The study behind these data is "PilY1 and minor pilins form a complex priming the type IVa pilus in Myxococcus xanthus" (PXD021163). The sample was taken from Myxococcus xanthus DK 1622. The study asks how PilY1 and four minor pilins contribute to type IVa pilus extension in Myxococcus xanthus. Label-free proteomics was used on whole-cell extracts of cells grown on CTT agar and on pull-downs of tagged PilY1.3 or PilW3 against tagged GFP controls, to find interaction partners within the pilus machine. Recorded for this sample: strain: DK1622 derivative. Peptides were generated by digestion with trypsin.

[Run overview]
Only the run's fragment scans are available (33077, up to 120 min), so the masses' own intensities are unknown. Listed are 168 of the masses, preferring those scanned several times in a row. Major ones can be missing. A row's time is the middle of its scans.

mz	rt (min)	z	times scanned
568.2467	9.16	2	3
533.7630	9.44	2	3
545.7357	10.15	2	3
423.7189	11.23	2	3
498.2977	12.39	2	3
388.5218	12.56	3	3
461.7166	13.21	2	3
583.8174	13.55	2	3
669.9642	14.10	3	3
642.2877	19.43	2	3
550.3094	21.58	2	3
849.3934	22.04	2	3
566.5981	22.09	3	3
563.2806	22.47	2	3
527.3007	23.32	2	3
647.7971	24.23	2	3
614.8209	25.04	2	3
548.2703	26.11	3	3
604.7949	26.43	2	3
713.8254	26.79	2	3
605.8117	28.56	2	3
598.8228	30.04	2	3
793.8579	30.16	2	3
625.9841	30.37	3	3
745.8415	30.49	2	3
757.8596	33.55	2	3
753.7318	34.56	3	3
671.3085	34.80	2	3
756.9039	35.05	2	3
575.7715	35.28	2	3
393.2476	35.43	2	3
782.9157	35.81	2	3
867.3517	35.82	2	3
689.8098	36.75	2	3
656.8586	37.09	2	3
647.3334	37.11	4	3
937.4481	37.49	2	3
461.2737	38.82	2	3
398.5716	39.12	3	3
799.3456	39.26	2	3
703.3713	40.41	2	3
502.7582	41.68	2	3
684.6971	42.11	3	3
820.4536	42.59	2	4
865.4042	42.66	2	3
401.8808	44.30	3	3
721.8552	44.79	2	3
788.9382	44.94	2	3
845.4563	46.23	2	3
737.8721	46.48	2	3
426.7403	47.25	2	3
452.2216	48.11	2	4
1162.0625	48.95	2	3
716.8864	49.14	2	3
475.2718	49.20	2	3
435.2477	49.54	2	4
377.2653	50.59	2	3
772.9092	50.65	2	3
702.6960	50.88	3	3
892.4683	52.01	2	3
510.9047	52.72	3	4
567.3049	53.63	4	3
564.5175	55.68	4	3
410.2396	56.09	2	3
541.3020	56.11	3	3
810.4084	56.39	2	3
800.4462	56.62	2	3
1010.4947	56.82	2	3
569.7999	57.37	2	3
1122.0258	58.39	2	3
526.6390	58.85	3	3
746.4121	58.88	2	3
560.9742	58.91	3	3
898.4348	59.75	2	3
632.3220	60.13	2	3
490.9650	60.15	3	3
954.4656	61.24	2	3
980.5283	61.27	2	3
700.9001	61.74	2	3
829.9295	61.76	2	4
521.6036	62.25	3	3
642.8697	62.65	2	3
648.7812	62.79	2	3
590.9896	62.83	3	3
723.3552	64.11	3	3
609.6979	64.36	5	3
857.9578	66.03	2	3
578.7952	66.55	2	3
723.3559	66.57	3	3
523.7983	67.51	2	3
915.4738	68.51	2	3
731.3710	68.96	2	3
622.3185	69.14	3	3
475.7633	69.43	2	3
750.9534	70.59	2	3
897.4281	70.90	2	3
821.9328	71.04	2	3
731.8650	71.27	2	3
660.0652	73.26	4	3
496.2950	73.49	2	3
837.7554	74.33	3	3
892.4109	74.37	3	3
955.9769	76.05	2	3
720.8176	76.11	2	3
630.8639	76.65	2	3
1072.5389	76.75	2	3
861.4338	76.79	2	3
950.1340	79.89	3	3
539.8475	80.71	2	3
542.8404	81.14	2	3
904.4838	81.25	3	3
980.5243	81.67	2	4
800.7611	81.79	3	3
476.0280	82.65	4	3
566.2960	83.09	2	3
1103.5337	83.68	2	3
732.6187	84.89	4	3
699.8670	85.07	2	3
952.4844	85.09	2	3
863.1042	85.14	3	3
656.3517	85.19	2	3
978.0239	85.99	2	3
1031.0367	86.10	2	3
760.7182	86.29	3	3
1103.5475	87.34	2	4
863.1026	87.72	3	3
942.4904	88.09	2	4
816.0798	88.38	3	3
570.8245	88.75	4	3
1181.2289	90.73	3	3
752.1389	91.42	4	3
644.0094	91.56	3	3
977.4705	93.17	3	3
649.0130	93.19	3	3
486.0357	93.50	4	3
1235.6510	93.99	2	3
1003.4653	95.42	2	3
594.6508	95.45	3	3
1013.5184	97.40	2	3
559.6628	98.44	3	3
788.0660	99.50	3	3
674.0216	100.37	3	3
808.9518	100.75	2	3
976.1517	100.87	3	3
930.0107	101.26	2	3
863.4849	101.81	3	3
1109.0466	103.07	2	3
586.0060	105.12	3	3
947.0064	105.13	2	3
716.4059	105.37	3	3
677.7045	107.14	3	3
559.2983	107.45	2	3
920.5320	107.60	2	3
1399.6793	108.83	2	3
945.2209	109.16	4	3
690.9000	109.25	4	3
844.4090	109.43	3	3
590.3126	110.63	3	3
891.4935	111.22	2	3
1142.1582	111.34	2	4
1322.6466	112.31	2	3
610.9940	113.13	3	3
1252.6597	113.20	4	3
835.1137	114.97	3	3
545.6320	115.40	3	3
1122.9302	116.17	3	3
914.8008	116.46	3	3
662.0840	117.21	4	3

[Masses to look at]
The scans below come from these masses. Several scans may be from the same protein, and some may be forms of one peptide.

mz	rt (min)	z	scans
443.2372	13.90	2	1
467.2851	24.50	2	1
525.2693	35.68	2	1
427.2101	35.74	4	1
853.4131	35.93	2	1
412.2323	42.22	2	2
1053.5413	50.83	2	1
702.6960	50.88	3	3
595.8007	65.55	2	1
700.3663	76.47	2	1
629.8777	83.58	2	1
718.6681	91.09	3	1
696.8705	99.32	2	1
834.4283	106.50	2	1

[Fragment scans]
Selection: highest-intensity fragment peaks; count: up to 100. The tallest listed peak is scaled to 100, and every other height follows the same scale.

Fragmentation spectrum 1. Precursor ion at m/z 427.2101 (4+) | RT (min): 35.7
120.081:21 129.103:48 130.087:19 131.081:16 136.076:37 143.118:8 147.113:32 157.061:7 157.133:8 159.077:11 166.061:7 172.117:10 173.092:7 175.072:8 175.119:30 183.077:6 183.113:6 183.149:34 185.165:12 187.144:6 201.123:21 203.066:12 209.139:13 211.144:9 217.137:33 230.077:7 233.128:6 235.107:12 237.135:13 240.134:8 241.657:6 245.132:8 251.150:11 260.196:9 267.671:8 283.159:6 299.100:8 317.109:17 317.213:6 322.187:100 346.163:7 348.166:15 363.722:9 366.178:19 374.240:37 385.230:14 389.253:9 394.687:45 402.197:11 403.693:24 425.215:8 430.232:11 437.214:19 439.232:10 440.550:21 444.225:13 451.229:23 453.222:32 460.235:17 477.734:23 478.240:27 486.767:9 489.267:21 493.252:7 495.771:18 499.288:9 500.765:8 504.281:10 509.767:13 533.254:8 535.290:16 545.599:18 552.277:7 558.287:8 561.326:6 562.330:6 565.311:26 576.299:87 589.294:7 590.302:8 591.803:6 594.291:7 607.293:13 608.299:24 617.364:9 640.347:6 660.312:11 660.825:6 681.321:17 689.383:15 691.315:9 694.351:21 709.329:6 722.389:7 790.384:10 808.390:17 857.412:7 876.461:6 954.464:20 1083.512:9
Ion assignments: y1 (175.119), y2 (322.187), y3 (437.214), y4 (565.311), y4 2+ (283.159), y5 (694.351), y6 (857.412), y7 (954.464), y7 2+ (477.734), y8 (1083.512), y9 2+ (591.803), y10 2+ (660.312), y10 3+ (440.550), y11 3+ (478.240), y13 3+ (545.599), b2 (159.077), b8 2+ (425.215), y8-H2O 2+ (533.254), a2 (131.081), int(DIH) (366.178), immonium F (120.081), immonium Y (136.076)
Possible peptides:
1. ASDIHVEPYEKDFR, 99%

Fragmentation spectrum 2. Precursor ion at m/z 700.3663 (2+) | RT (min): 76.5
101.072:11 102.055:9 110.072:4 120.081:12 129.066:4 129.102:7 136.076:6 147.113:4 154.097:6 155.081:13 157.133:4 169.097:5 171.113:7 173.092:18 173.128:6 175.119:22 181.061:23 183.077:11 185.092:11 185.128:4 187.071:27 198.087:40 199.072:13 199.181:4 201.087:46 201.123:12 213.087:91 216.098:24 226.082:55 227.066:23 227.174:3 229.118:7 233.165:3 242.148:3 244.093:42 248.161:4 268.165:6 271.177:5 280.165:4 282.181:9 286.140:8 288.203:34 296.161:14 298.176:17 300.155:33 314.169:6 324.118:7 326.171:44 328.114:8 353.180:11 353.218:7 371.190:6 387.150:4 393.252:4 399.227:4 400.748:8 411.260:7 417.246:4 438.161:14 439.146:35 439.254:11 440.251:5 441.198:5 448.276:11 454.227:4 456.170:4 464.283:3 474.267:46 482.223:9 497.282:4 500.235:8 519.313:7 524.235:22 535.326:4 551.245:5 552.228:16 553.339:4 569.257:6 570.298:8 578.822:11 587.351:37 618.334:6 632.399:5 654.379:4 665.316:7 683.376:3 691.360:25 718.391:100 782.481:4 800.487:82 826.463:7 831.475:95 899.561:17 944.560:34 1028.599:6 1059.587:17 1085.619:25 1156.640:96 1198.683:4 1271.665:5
Ion assignments: y1 (175.119), y2 (288.203), y3 (417.246), y4 (474.267), y5 (587.351), y6 (718.391), y7 (831.475), y8 (944.560), y9 (1059.587), y10 (1156.640), y10 2+ (578.822), y11 (1271.665), b2 (244.093), b4 (456.170), b5 (569.257), y2-NH3 (271.177), b2-H2O (226.082), b2-NH3 (227.066), b3-NH3 (324.118), b4-H2O (438.161), b4-NH3 (439.146), b5-H2O (551.245), b5-NH3 (552.228), b6-NH3 (665.316), a1 (101.072), a2 (216.098), parent-H2O 2+ (691.360), int(IG) (171.113), int(DP-CO) (185.092), int(GE) (187.071), int(II-CO) (199.181), int(DI-CO) (201.123), int(DP) (213.087), int(II) (227.174), int(DI) (229.118), int(IGE) (300.155), int(PDI) (326.171), int(DPD) (328.114), int(PDII) (439.254), int(DPDI) (441.198), int(PDIIM) (570.298), int(PDIIMI) (683.376), immonium E (102.055)
Possible peptides:
1. QDPDIIMIGEIR, 99%
Likely interfering peptide: EALGEVPALASLTK [z=2] - y1 (147.113), b2 (201.087), y2 (248.161), b3 (314.169), b4 (371.190), y4 (448.276), b5 (500.235), y5 (519.313), y6 (632.399), y8 (800.487), y9 (899.561), y10 (1028.599), y11 (1085.619)

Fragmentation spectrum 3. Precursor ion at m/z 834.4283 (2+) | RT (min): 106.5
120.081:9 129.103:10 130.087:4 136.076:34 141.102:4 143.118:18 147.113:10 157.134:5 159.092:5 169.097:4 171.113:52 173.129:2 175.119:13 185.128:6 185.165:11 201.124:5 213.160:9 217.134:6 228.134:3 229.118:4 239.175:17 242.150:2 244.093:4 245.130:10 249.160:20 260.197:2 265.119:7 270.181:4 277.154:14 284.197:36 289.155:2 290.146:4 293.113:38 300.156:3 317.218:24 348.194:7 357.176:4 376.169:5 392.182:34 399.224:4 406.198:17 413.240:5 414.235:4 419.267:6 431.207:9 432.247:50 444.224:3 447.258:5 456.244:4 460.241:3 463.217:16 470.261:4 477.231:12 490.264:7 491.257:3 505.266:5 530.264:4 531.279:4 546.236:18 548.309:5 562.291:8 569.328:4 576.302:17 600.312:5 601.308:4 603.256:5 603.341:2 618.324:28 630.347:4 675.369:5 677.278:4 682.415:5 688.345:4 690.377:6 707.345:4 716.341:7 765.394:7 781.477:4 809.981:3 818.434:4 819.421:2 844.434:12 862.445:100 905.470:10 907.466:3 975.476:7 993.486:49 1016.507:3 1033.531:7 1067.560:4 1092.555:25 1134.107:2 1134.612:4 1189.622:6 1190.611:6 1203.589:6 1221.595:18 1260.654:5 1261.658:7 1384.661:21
Ion assignments: y1 (147.113), y2 (260.197), y3 (317.218), y4 (432.247), y5 (618.324), y6 (765.394), y7 (862.445), y8 (993.486), y9 (1092.555), y10 (1221.595), y11 (1384.661), b2 (171.113), b3 (284.197), b4 (447.258), b5 (576.302), b6 (675.369), y1-H2O (129.103), y1-NH3 (130.087), y4-H2O (414.235), y5-H2O (600.312), y7-H2O (844.434), y8-H2O (975.476), y10-H2O (1203.589), a2 (143.118), a4 (419.267), a5 (548.309), int(AI-CO) (157.134), int(AI) (185.128), int(EV-CO) (201.124), int(PF-CO) (217.134), int(EV) (229.118), int(PF) (245.130), int(IY-CO) (249.160), int(YE-CO) (265.119), int(IY) (277.154), int(YE) (293.113), int(AIY) (348.194), int(MPF) (376.169), int(YEV) (392.182), int(IYE) (406.198), int(PFW) (431.207), int(AIYE) (477.231), int(IYEV) (505.266), int(PFWD) (546.236), int(PFWDG) (603.256), int(PFWDGL) (716.341), immonium F (120.081), immonium Y (136.076), immonium W (159.092)
Possible peptides:
1. VAIYEVMPFWDGLK, 99%
Likely interfering peptide: VLDGAILVLC(cam)SVAGVQSQSITVDR [z=3] - y1 (175.119), b2 (213.160), y2 (290.146), b5 (456.244), y4 (490.264), b6 (569.328), y5 (603.341), b7 (682.415), y6 (690.377), b8 (781.477), y7 (818.434), y8 (905.470), y9 (1033.531), y11 (1189.622), y12 (1260.654)

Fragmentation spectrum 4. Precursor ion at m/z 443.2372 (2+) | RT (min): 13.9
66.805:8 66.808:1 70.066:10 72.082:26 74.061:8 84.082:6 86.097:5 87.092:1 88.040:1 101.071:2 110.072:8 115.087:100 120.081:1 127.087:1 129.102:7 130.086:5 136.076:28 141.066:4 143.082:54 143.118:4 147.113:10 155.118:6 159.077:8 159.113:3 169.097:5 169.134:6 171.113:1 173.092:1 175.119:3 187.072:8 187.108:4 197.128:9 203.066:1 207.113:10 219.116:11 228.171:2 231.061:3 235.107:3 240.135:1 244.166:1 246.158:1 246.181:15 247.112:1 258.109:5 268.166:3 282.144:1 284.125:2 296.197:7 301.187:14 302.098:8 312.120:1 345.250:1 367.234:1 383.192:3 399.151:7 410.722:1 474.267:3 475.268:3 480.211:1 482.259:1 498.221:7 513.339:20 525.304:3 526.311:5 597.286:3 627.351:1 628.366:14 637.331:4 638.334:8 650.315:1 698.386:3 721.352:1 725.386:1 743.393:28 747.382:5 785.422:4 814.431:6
Ion assignments: y1 (147.113), y2 (246.181), y3 (345.250), y5 (513.339), y6 (628.366), y7 (743.393), y8 (814.431), b2 (143.082), b3 (258.109), y1-H2O (129.102), y1-NH3 (130.086), y2-H2O (228.171), y7-H2O (725.386), b8-H2O (721.352), a2 (115.087), int(AD-CO) (159.077), int(AP) (169.097), int(PV-CO) (169.134), int(AD) (187.072), int(PV) (197.128), int(DD-CO) (203.066), int(DD) (231.061), int(APV) (268.166), int(DAP) (284.125), int(PVV) (296.197), int(ADD) (302.098), int(APVV) (367.234), int(DAPV) (383.192), int(DDAP) (399.151), immonium P (70.066), immonium V (72.082), immonium K-NH3 (84.082), immonium D (88.040)
Possible peptides:
1. AADDAPVVK, 99%

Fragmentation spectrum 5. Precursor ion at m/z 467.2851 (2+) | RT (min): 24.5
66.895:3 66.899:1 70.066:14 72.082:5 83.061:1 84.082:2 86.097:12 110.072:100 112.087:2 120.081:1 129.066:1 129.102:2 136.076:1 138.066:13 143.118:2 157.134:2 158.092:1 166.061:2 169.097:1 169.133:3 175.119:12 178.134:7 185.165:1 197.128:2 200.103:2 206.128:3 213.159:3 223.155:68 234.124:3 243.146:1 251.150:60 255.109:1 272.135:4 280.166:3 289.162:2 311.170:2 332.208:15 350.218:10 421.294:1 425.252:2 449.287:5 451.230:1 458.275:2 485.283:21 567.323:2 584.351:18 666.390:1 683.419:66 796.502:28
Ion assignments: y1 (175.119), y2 (289.162), y4 (485.283), y4 2+ (243.146), y5 (584.351), y6 (683.419), y7 (796.502), b2 (251.150), b3 (350.218), b4 (449.287), y1-NH3 (158.092), y2-NH3 (272.135), y5-NH3 (567.323), y6-NH3 (666.390), b3-H2O (332.208), a2 (223.155), a4 (421.294), parent-H2O 2+ (458.275), int(VP-CO) (169.133), int(LV-CO) (185.165), int(VP) (197.128), int(LV) (213.159), int(PVN) (311.170), immonium P (70.066), immonium V (72.082), immonium L/I (86.097), immonium H (110.072), immonium R-NH3 (112.087)
Possible peptides:
1. HLVVPVNR, 99%

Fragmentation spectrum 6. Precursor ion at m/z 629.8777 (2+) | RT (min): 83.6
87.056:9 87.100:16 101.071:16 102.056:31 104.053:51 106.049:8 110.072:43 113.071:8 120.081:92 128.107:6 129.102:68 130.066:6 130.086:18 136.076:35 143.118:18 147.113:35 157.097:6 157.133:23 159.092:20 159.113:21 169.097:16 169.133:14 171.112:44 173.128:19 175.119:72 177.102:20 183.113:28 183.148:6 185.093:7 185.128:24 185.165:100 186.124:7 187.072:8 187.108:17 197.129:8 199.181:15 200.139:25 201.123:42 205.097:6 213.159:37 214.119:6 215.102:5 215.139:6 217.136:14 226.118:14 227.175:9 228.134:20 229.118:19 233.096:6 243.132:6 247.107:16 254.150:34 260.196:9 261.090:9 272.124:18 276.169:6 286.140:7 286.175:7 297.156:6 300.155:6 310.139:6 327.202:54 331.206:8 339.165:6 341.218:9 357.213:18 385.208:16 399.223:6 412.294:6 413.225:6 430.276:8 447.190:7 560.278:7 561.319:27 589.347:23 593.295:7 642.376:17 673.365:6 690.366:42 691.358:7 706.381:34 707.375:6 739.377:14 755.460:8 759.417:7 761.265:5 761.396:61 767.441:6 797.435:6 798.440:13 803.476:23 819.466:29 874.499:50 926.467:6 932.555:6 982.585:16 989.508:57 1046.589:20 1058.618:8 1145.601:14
Ion assignments: y1 (147.113), y2 (260.196), y5 (593.295), y5 2+ (297.156), y6 (706.381), y7 (819.466), y8 (932.555), y9 (1046.589), b2 (213.159), b3 (327.202), y1-H2O (129.102), y1-NH3 (130.086), a2 (185.165), int(DAI) (300.155), int(NLI) (341.218), int(LM(ox)DA) (447.190), immonium N (87.056), immonium M (104.053)
Possible peptides:
1. LVNLILM(ox)DAIK, 99%
Likely interfering peptide: LGVDLAEMVGVR [z=2] - b2 (171.112), y1 (175.119), y3 (331.206), b4 (385.208), y4 (430.276), y5 (561.319), y7 (761.396), y9 (989.508), y11 (1145.601)

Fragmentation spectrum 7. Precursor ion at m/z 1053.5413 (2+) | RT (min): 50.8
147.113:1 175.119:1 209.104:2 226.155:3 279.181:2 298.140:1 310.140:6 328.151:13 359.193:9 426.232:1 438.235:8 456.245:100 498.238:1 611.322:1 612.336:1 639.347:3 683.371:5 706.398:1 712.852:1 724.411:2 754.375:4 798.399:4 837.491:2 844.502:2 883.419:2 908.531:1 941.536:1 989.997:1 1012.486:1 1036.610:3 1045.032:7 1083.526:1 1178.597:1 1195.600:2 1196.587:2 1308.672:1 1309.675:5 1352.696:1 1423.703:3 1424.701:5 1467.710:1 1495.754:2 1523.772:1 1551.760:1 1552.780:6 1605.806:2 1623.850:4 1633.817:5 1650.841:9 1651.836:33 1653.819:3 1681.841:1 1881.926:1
Ion assignments: y1 (147.113), y3 (359.193), y4 (456.245), y6 (612.336), y7 (683.371), y8 (798.399), y13 (1352.696), y14 (1467.710), b2 (226.155), b4 (426.232), b6 (639.347), b7 (754.375), b8 (883.419), b11 (1195.600), b12 (1308.672), b13 (1423.703), b15 (1551.760), b16 (1650.841), y4-H2O (438.235), b3-H2O (279.181), b16-NH3 (1633.817), a15 (1523.772), parent-NH3 2+ (1045.032), int(PAE) (298.140), int(PPD) (310.140), b13 M+1 (1424.701)
Possible peptides:
1. KPAENVDEQALIDAGVPPDK, 99%

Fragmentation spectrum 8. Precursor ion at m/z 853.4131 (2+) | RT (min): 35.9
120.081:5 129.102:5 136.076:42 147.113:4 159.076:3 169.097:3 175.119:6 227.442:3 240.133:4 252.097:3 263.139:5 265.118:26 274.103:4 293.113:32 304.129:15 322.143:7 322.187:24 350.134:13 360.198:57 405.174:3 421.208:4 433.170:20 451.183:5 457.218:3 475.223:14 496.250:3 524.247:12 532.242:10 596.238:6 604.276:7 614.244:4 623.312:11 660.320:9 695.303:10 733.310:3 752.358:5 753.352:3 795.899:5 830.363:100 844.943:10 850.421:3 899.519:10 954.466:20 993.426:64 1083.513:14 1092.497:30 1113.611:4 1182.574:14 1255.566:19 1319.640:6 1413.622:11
Same neutral mass as scan 1, in a different charge state and at about the same time. Shared peaks include that scan's b2, y1, y2, y7, y8 and y10 2+.
Ion assignments: y1 (175.119), y2 (322.187), y7 (954.466), y8 (1083.513), y9 (1182.574), y10 (1319.640), y10 2+ (660.320), b2 (159.076), b3 (274.103), b5 (524.247), b6 (623.312), b7 (752.358), a5 (496.250), int(YEK) (421.208), immonium F (120.081), immonium Y (136.076)
Possible peptides:
1. ASDIHVEPYEKDFR, 99%
Likely interfering peptide: YEGTYVYPEEDGGAR [z=2] - b2 (293.113), b3 (350.134), y4 (360.198), b4 (451.183), y5 (475.223), b5 (614.244), y7 (733.310), y8 (830.363), y9 (993.426), y10 (1092.497), y11 (1255.566), y13 (1413.622)

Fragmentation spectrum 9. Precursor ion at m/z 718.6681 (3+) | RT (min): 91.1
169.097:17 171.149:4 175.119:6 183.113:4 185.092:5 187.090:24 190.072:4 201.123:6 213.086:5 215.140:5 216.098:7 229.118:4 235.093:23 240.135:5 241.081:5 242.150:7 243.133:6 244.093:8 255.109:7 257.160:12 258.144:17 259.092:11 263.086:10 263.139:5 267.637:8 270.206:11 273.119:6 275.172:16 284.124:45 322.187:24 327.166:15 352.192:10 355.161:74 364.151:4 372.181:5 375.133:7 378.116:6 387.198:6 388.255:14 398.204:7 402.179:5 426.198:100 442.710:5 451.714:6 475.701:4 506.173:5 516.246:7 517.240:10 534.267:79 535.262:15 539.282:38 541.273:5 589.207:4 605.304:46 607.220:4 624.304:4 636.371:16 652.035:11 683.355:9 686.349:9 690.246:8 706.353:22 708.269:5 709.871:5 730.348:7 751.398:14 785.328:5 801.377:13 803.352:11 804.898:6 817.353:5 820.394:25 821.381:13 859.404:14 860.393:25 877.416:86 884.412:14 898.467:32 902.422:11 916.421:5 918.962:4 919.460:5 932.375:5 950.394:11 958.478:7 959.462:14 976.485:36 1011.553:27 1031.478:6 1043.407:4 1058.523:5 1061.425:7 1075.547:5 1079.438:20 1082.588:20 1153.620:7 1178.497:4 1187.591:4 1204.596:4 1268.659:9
Ion assignments: y2 (322.187), y4 (534.267), y4 2+ (267.637), y5 (605.304), y6 (706.353), y7 (820.394), y8 (877.416), y9 (976.485), y10 (1075.547), y11 (1204.596), b2 (263.086), b3 (378.116), b5 (506.173), b6 (607.220), b7 (708.269), b9 (950.394), b10 (1079.438), b11 (1178.497), y4-NH3 (517.240), y8-H2O (859.404), y8-NH3 (860.393), y9-H2O (958.478), y9-NH3 (959.462), y10-NH3 (1058.523), b6-H2O (589.207), b10-H2O (1061.425), a2 (235.093), int(DGA) (244.093), int(GNT-H2O) (255.109), int(GNT) (273.119), int(APD) (284.124), int(MDGA) (375.133)
Possible peptides:
1. MMDGATTLEEVVGNTAPDRF, 99%

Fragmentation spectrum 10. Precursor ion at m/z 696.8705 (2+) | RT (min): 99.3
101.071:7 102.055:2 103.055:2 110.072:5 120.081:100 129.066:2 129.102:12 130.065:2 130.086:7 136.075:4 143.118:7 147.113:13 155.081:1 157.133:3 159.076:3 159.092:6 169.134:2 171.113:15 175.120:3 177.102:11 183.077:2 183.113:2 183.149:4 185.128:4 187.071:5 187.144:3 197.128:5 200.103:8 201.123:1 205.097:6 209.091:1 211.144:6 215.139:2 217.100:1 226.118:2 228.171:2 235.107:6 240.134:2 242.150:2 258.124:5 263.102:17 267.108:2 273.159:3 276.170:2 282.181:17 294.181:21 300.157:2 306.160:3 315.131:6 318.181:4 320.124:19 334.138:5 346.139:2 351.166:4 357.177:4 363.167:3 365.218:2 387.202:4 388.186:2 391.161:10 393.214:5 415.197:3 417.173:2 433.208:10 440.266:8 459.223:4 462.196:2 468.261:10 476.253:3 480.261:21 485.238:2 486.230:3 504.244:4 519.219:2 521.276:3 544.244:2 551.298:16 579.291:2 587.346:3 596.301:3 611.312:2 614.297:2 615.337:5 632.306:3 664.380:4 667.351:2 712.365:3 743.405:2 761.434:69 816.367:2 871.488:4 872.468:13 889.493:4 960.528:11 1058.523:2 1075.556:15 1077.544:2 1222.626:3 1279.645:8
Ion assignments: y1 (147.113), y2 (294.181), y3 (480.261), y4 (551.298), y5 (664.380), y6 (761.434), y7 (889.493), y8 (960.528), y9 (1075.556), y10 (1222.626), y11 (1279.645), b2 (171.113), b3 (318.181), b4 (433.208), b5 (504.244), b6 (632.306), y1-H2O (129.102), y1-NH3 (130.086), y2-H2O (276.170), y7-NH3 (872.468), y9-NH3 (1058.523), b4-H2O (415.197), b5-H2O (486.230), b6-H2O (614.297), a2 (143.118), a5 (476.253), int(LA-CO) (157.133), int(DA-CO) (159.076), int(GF-CO) (177.102), int(PL-CO) (183.149), int(LA) (185.128), int(DA) (187.071), int(AQ) (200.103), int(GF) (205.097), int(PL) (211.144), int(QP) (226.118), int(FD-CO) (235.107), int(AW) (258.124), int(FD) (263.102), int(PLA) (282.181), int(DAQ) (315.131), int(GFD) (320.124), int(FDA) (334.138), int(GFDA) (391.161), int(FDAQ) (462.196), int(PLAW) (468.261), immonium Q (101.071), immonium F (120.081), immonium W (159.092)
Possible peptides:
1. LGFDAQPLAWFK, 99%

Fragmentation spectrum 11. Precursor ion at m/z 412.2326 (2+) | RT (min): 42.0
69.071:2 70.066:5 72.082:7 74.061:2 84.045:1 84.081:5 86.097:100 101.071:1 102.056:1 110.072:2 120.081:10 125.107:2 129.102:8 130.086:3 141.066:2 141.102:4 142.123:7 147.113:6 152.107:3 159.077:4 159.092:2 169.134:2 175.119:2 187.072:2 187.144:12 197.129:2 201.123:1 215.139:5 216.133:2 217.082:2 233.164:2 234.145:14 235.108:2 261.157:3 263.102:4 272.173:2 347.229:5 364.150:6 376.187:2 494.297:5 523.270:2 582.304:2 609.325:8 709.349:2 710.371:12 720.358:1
Ion assignments: y1 (147.113), y2 (234.145), y3 (347.229), y4 (494.297), y5 (609.325), y6 (710.371), b2 (215.139), y1-H2O (129.102), y1-NH3 (130.086), y2-H2O (216.133), b2-H2O (197.129), a2 (187.144), int(LS) (201.123), int(TD) (217.082), int(FL-CO) (233.164), int(DF-CO) (235.108), int(FL) (261.157), int(DF) (263.102), int(TDF) (364.150), int(DFL) (376.187), immonium T (74.061), immonium K-NH3 (84.081), immonium L/I (86.097), immonium F (120.081)
Possible peptides:
1. LTDFLSK, 99%

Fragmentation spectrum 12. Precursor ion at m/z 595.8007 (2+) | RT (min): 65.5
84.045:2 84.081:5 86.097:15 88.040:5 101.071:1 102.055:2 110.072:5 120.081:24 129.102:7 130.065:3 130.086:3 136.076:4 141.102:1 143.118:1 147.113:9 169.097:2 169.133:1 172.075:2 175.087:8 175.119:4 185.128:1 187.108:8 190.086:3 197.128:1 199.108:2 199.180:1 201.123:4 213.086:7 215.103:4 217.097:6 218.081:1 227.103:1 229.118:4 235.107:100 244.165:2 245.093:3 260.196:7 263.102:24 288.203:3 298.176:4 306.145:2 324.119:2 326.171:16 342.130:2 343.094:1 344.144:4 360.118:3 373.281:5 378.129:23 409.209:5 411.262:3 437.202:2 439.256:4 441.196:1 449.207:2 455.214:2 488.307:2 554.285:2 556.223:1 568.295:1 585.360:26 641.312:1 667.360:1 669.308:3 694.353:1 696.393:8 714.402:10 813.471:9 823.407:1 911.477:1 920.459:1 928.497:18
Ion assignments: y1 (147.113), y2 (260.196), y3 (373.281), y4 (488.307), y5 (585.360), y6 (714.402), y7 (813.471), y8 (928.497), b2 (263.102), b3 (378.129), y1-H2O (129.102), y1-NH3 (130.086), y6-H2O (696.393), y8-NH3 (911.477), b2-H2O (245.093), b3-H2O (360.118), a1 (88.040), a2 (235.107), int(DV-CO) (187.108), int(EP-CO) (199.108), int(VE-CO) (201.123), int(PD) (213.086), int(DV) (215.103), int(EP) (227.103), int(VE) (229.118), int(EPD-H2O) (324.119), int(VEP) (326.171), int(EPD) (342.130), int(DVE) (344.144), int(PDII) (439.256), int(DVEP) (441.196), int(EPDI) (455.214), immonium E-H2O (84.045), immonium K-NH3 (84.081), immonium L/I (86.097), immonium E (102.055), immonium F (120.081)
Possible peptides:
1. DFDVEPDIIK, 99%

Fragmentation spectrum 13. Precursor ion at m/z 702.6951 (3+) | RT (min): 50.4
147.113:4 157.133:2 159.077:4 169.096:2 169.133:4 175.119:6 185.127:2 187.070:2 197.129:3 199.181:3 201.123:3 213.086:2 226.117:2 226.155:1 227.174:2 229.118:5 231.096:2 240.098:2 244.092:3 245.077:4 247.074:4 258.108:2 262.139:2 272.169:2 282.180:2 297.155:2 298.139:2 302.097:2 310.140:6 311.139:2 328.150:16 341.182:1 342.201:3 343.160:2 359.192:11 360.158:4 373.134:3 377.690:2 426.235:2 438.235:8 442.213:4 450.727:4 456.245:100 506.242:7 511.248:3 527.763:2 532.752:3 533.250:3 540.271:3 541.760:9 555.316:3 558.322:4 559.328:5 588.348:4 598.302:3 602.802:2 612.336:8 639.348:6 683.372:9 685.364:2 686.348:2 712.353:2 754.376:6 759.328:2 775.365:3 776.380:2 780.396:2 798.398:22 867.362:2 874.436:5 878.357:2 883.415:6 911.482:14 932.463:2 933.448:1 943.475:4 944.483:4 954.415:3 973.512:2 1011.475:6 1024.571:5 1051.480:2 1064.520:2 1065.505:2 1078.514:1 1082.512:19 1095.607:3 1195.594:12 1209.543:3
The same neutral mass as scan 7, in a different charge state and at about the same time. Recurring here: that scan's b8, b11, y1, y3, y4, y6, y7 and y8.
Ion assignments: y1 (147.113), y2 (262.139), y3 (359.192), y4 (456.245), y5 (555.316), y6 (612.336), y7 (683.372), y8 (798.398), y9 (911.482), y10 (1024.571), y11 (1095.607), b2 (226.155), b4 (426.235), b6 (639.348), b7 (754.376), b7 2+ (377.690), b8 (883.415), b8 2+ (442.213), b9 (1011.475), b9 2+ (506.242), b10 (1082.512), b10 2+ (541.760), b11 (1195.594), b11 2+ (598.302), b13 2+ (712.353), b15 2+ (776.380), y3-H2O (341.182), y4-H2O (438.235), y8-H2O (780.396), b10-H2O 2+ (532.752), b10-NH3 2+ (533.250), int(AL-CO) (157.133), int(DA-CO) (159.077), int(PA) (169.096), int(VP-CO) (169.133), int(AL) (185.127), int(DA) (187.070), int(VP) (197.129), int(LI-CO) (199.181), int(ID-CO) (201.123), int(PD) (213.086), int(LI) (227.174), int(ID) (229.118), int(EQ-H2O) (240.098), int(EN) (244.092), int(DE) (245.077), int(EQ) (258.108), int(PAE) (298.139), int(PPD) (310.140), int(LID) (342.201), int(ENV) (343.160), int(DEQ) (373.134), int(PAENV) (511.248)
Possible peptides:
1. KPAENVDEQALIDAGVPPDK, 99%

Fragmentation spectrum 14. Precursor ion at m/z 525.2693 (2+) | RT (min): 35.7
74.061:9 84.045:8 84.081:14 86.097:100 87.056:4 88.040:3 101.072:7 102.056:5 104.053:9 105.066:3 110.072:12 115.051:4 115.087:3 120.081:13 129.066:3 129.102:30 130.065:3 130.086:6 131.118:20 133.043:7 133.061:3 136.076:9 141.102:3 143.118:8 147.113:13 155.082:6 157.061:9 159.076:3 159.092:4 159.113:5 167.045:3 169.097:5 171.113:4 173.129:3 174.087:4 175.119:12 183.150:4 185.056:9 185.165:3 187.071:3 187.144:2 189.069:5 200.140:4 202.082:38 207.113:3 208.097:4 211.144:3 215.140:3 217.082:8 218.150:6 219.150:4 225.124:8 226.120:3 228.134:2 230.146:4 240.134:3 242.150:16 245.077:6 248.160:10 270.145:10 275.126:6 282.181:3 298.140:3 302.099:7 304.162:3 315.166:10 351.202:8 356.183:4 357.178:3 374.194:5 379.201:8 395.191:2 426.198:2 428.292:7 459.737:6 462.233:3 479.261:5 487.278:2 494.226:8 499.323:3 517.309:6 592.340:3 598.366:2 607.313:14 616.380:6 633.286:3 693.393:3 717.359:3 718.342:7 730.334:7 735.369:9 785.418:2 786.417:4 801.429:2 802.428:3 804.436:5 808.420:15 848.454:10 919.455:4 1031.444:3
Ion assignments: y1 (147.113), y2 (248.160), y3 (379.201), y4 (494.226), y5 (607.313), y5 2+ (304.162), y6 (735.369), y7 (848.454), b2 (202.082), b3 (315.166), y1-H2O (129.102), y1-NH3 (130.086), y6-H2O (717.359), y6-NH3 (718.342), b2-NH3 (185.056), b3-NH3 (298.140), b4-NH3 (426.198), a2 (174.087), int(QLD) (357.178), immonium T (74.061), immonium Q-NH3 (84.045), immonium K-NH3 (84.081), immonium L/I (86.097), immonium N (87.056), immonium D (88.040), immonium Q (101.072), immonium M (104.053)
Possible peptides:
1. SNLQLDMTK, 99%

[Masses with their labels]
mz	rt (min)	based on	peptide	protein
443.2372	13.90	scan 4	AADDAPVVK	pilB
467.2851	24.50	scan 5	HLVVPVNR	pilB
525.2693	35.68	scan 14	SNLQLDMTK	pilB
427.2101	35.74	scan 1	ASDIHVEPYEKDFR	pilB
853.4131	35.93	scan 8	ASDIHVEPYEKDFR	pilB
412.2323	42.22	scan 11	LTDFLSK	pilB
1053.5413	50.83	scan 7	KPAENVDEQALIDAGVPPDK	pilB
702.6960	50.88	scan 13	KPAENVDEQALIDAGVPPDK	pilB
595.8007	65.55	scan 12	DFDVEPDIIK	pilB
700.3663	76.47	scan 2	QDPDIIMIGEIR	pilB
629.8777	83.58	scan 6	LVNLILM(ox)DAIK	pilB
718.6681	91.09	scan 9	MMDGATTLEEVVGNTAPDRF	pilB
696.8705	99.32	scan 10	LGFDAQPLAWFK	pilB
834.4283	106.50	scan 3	VAIYEVMPFWDGLK	pilB

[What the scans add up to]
- Scans 1, 2, 3, 4, 5, 6, 7, 8, 9, 10, 11, 12, 13 and 14: 12 peptides of Type IV pilus assembly ATPase PilB (pilB, Q1D098). These scans cover residues 49-55, 66-75, 85-92, 173-192, 195-208, 287-307, 382-393, 459-478, 502-515 and 547-566 of its 566 residues.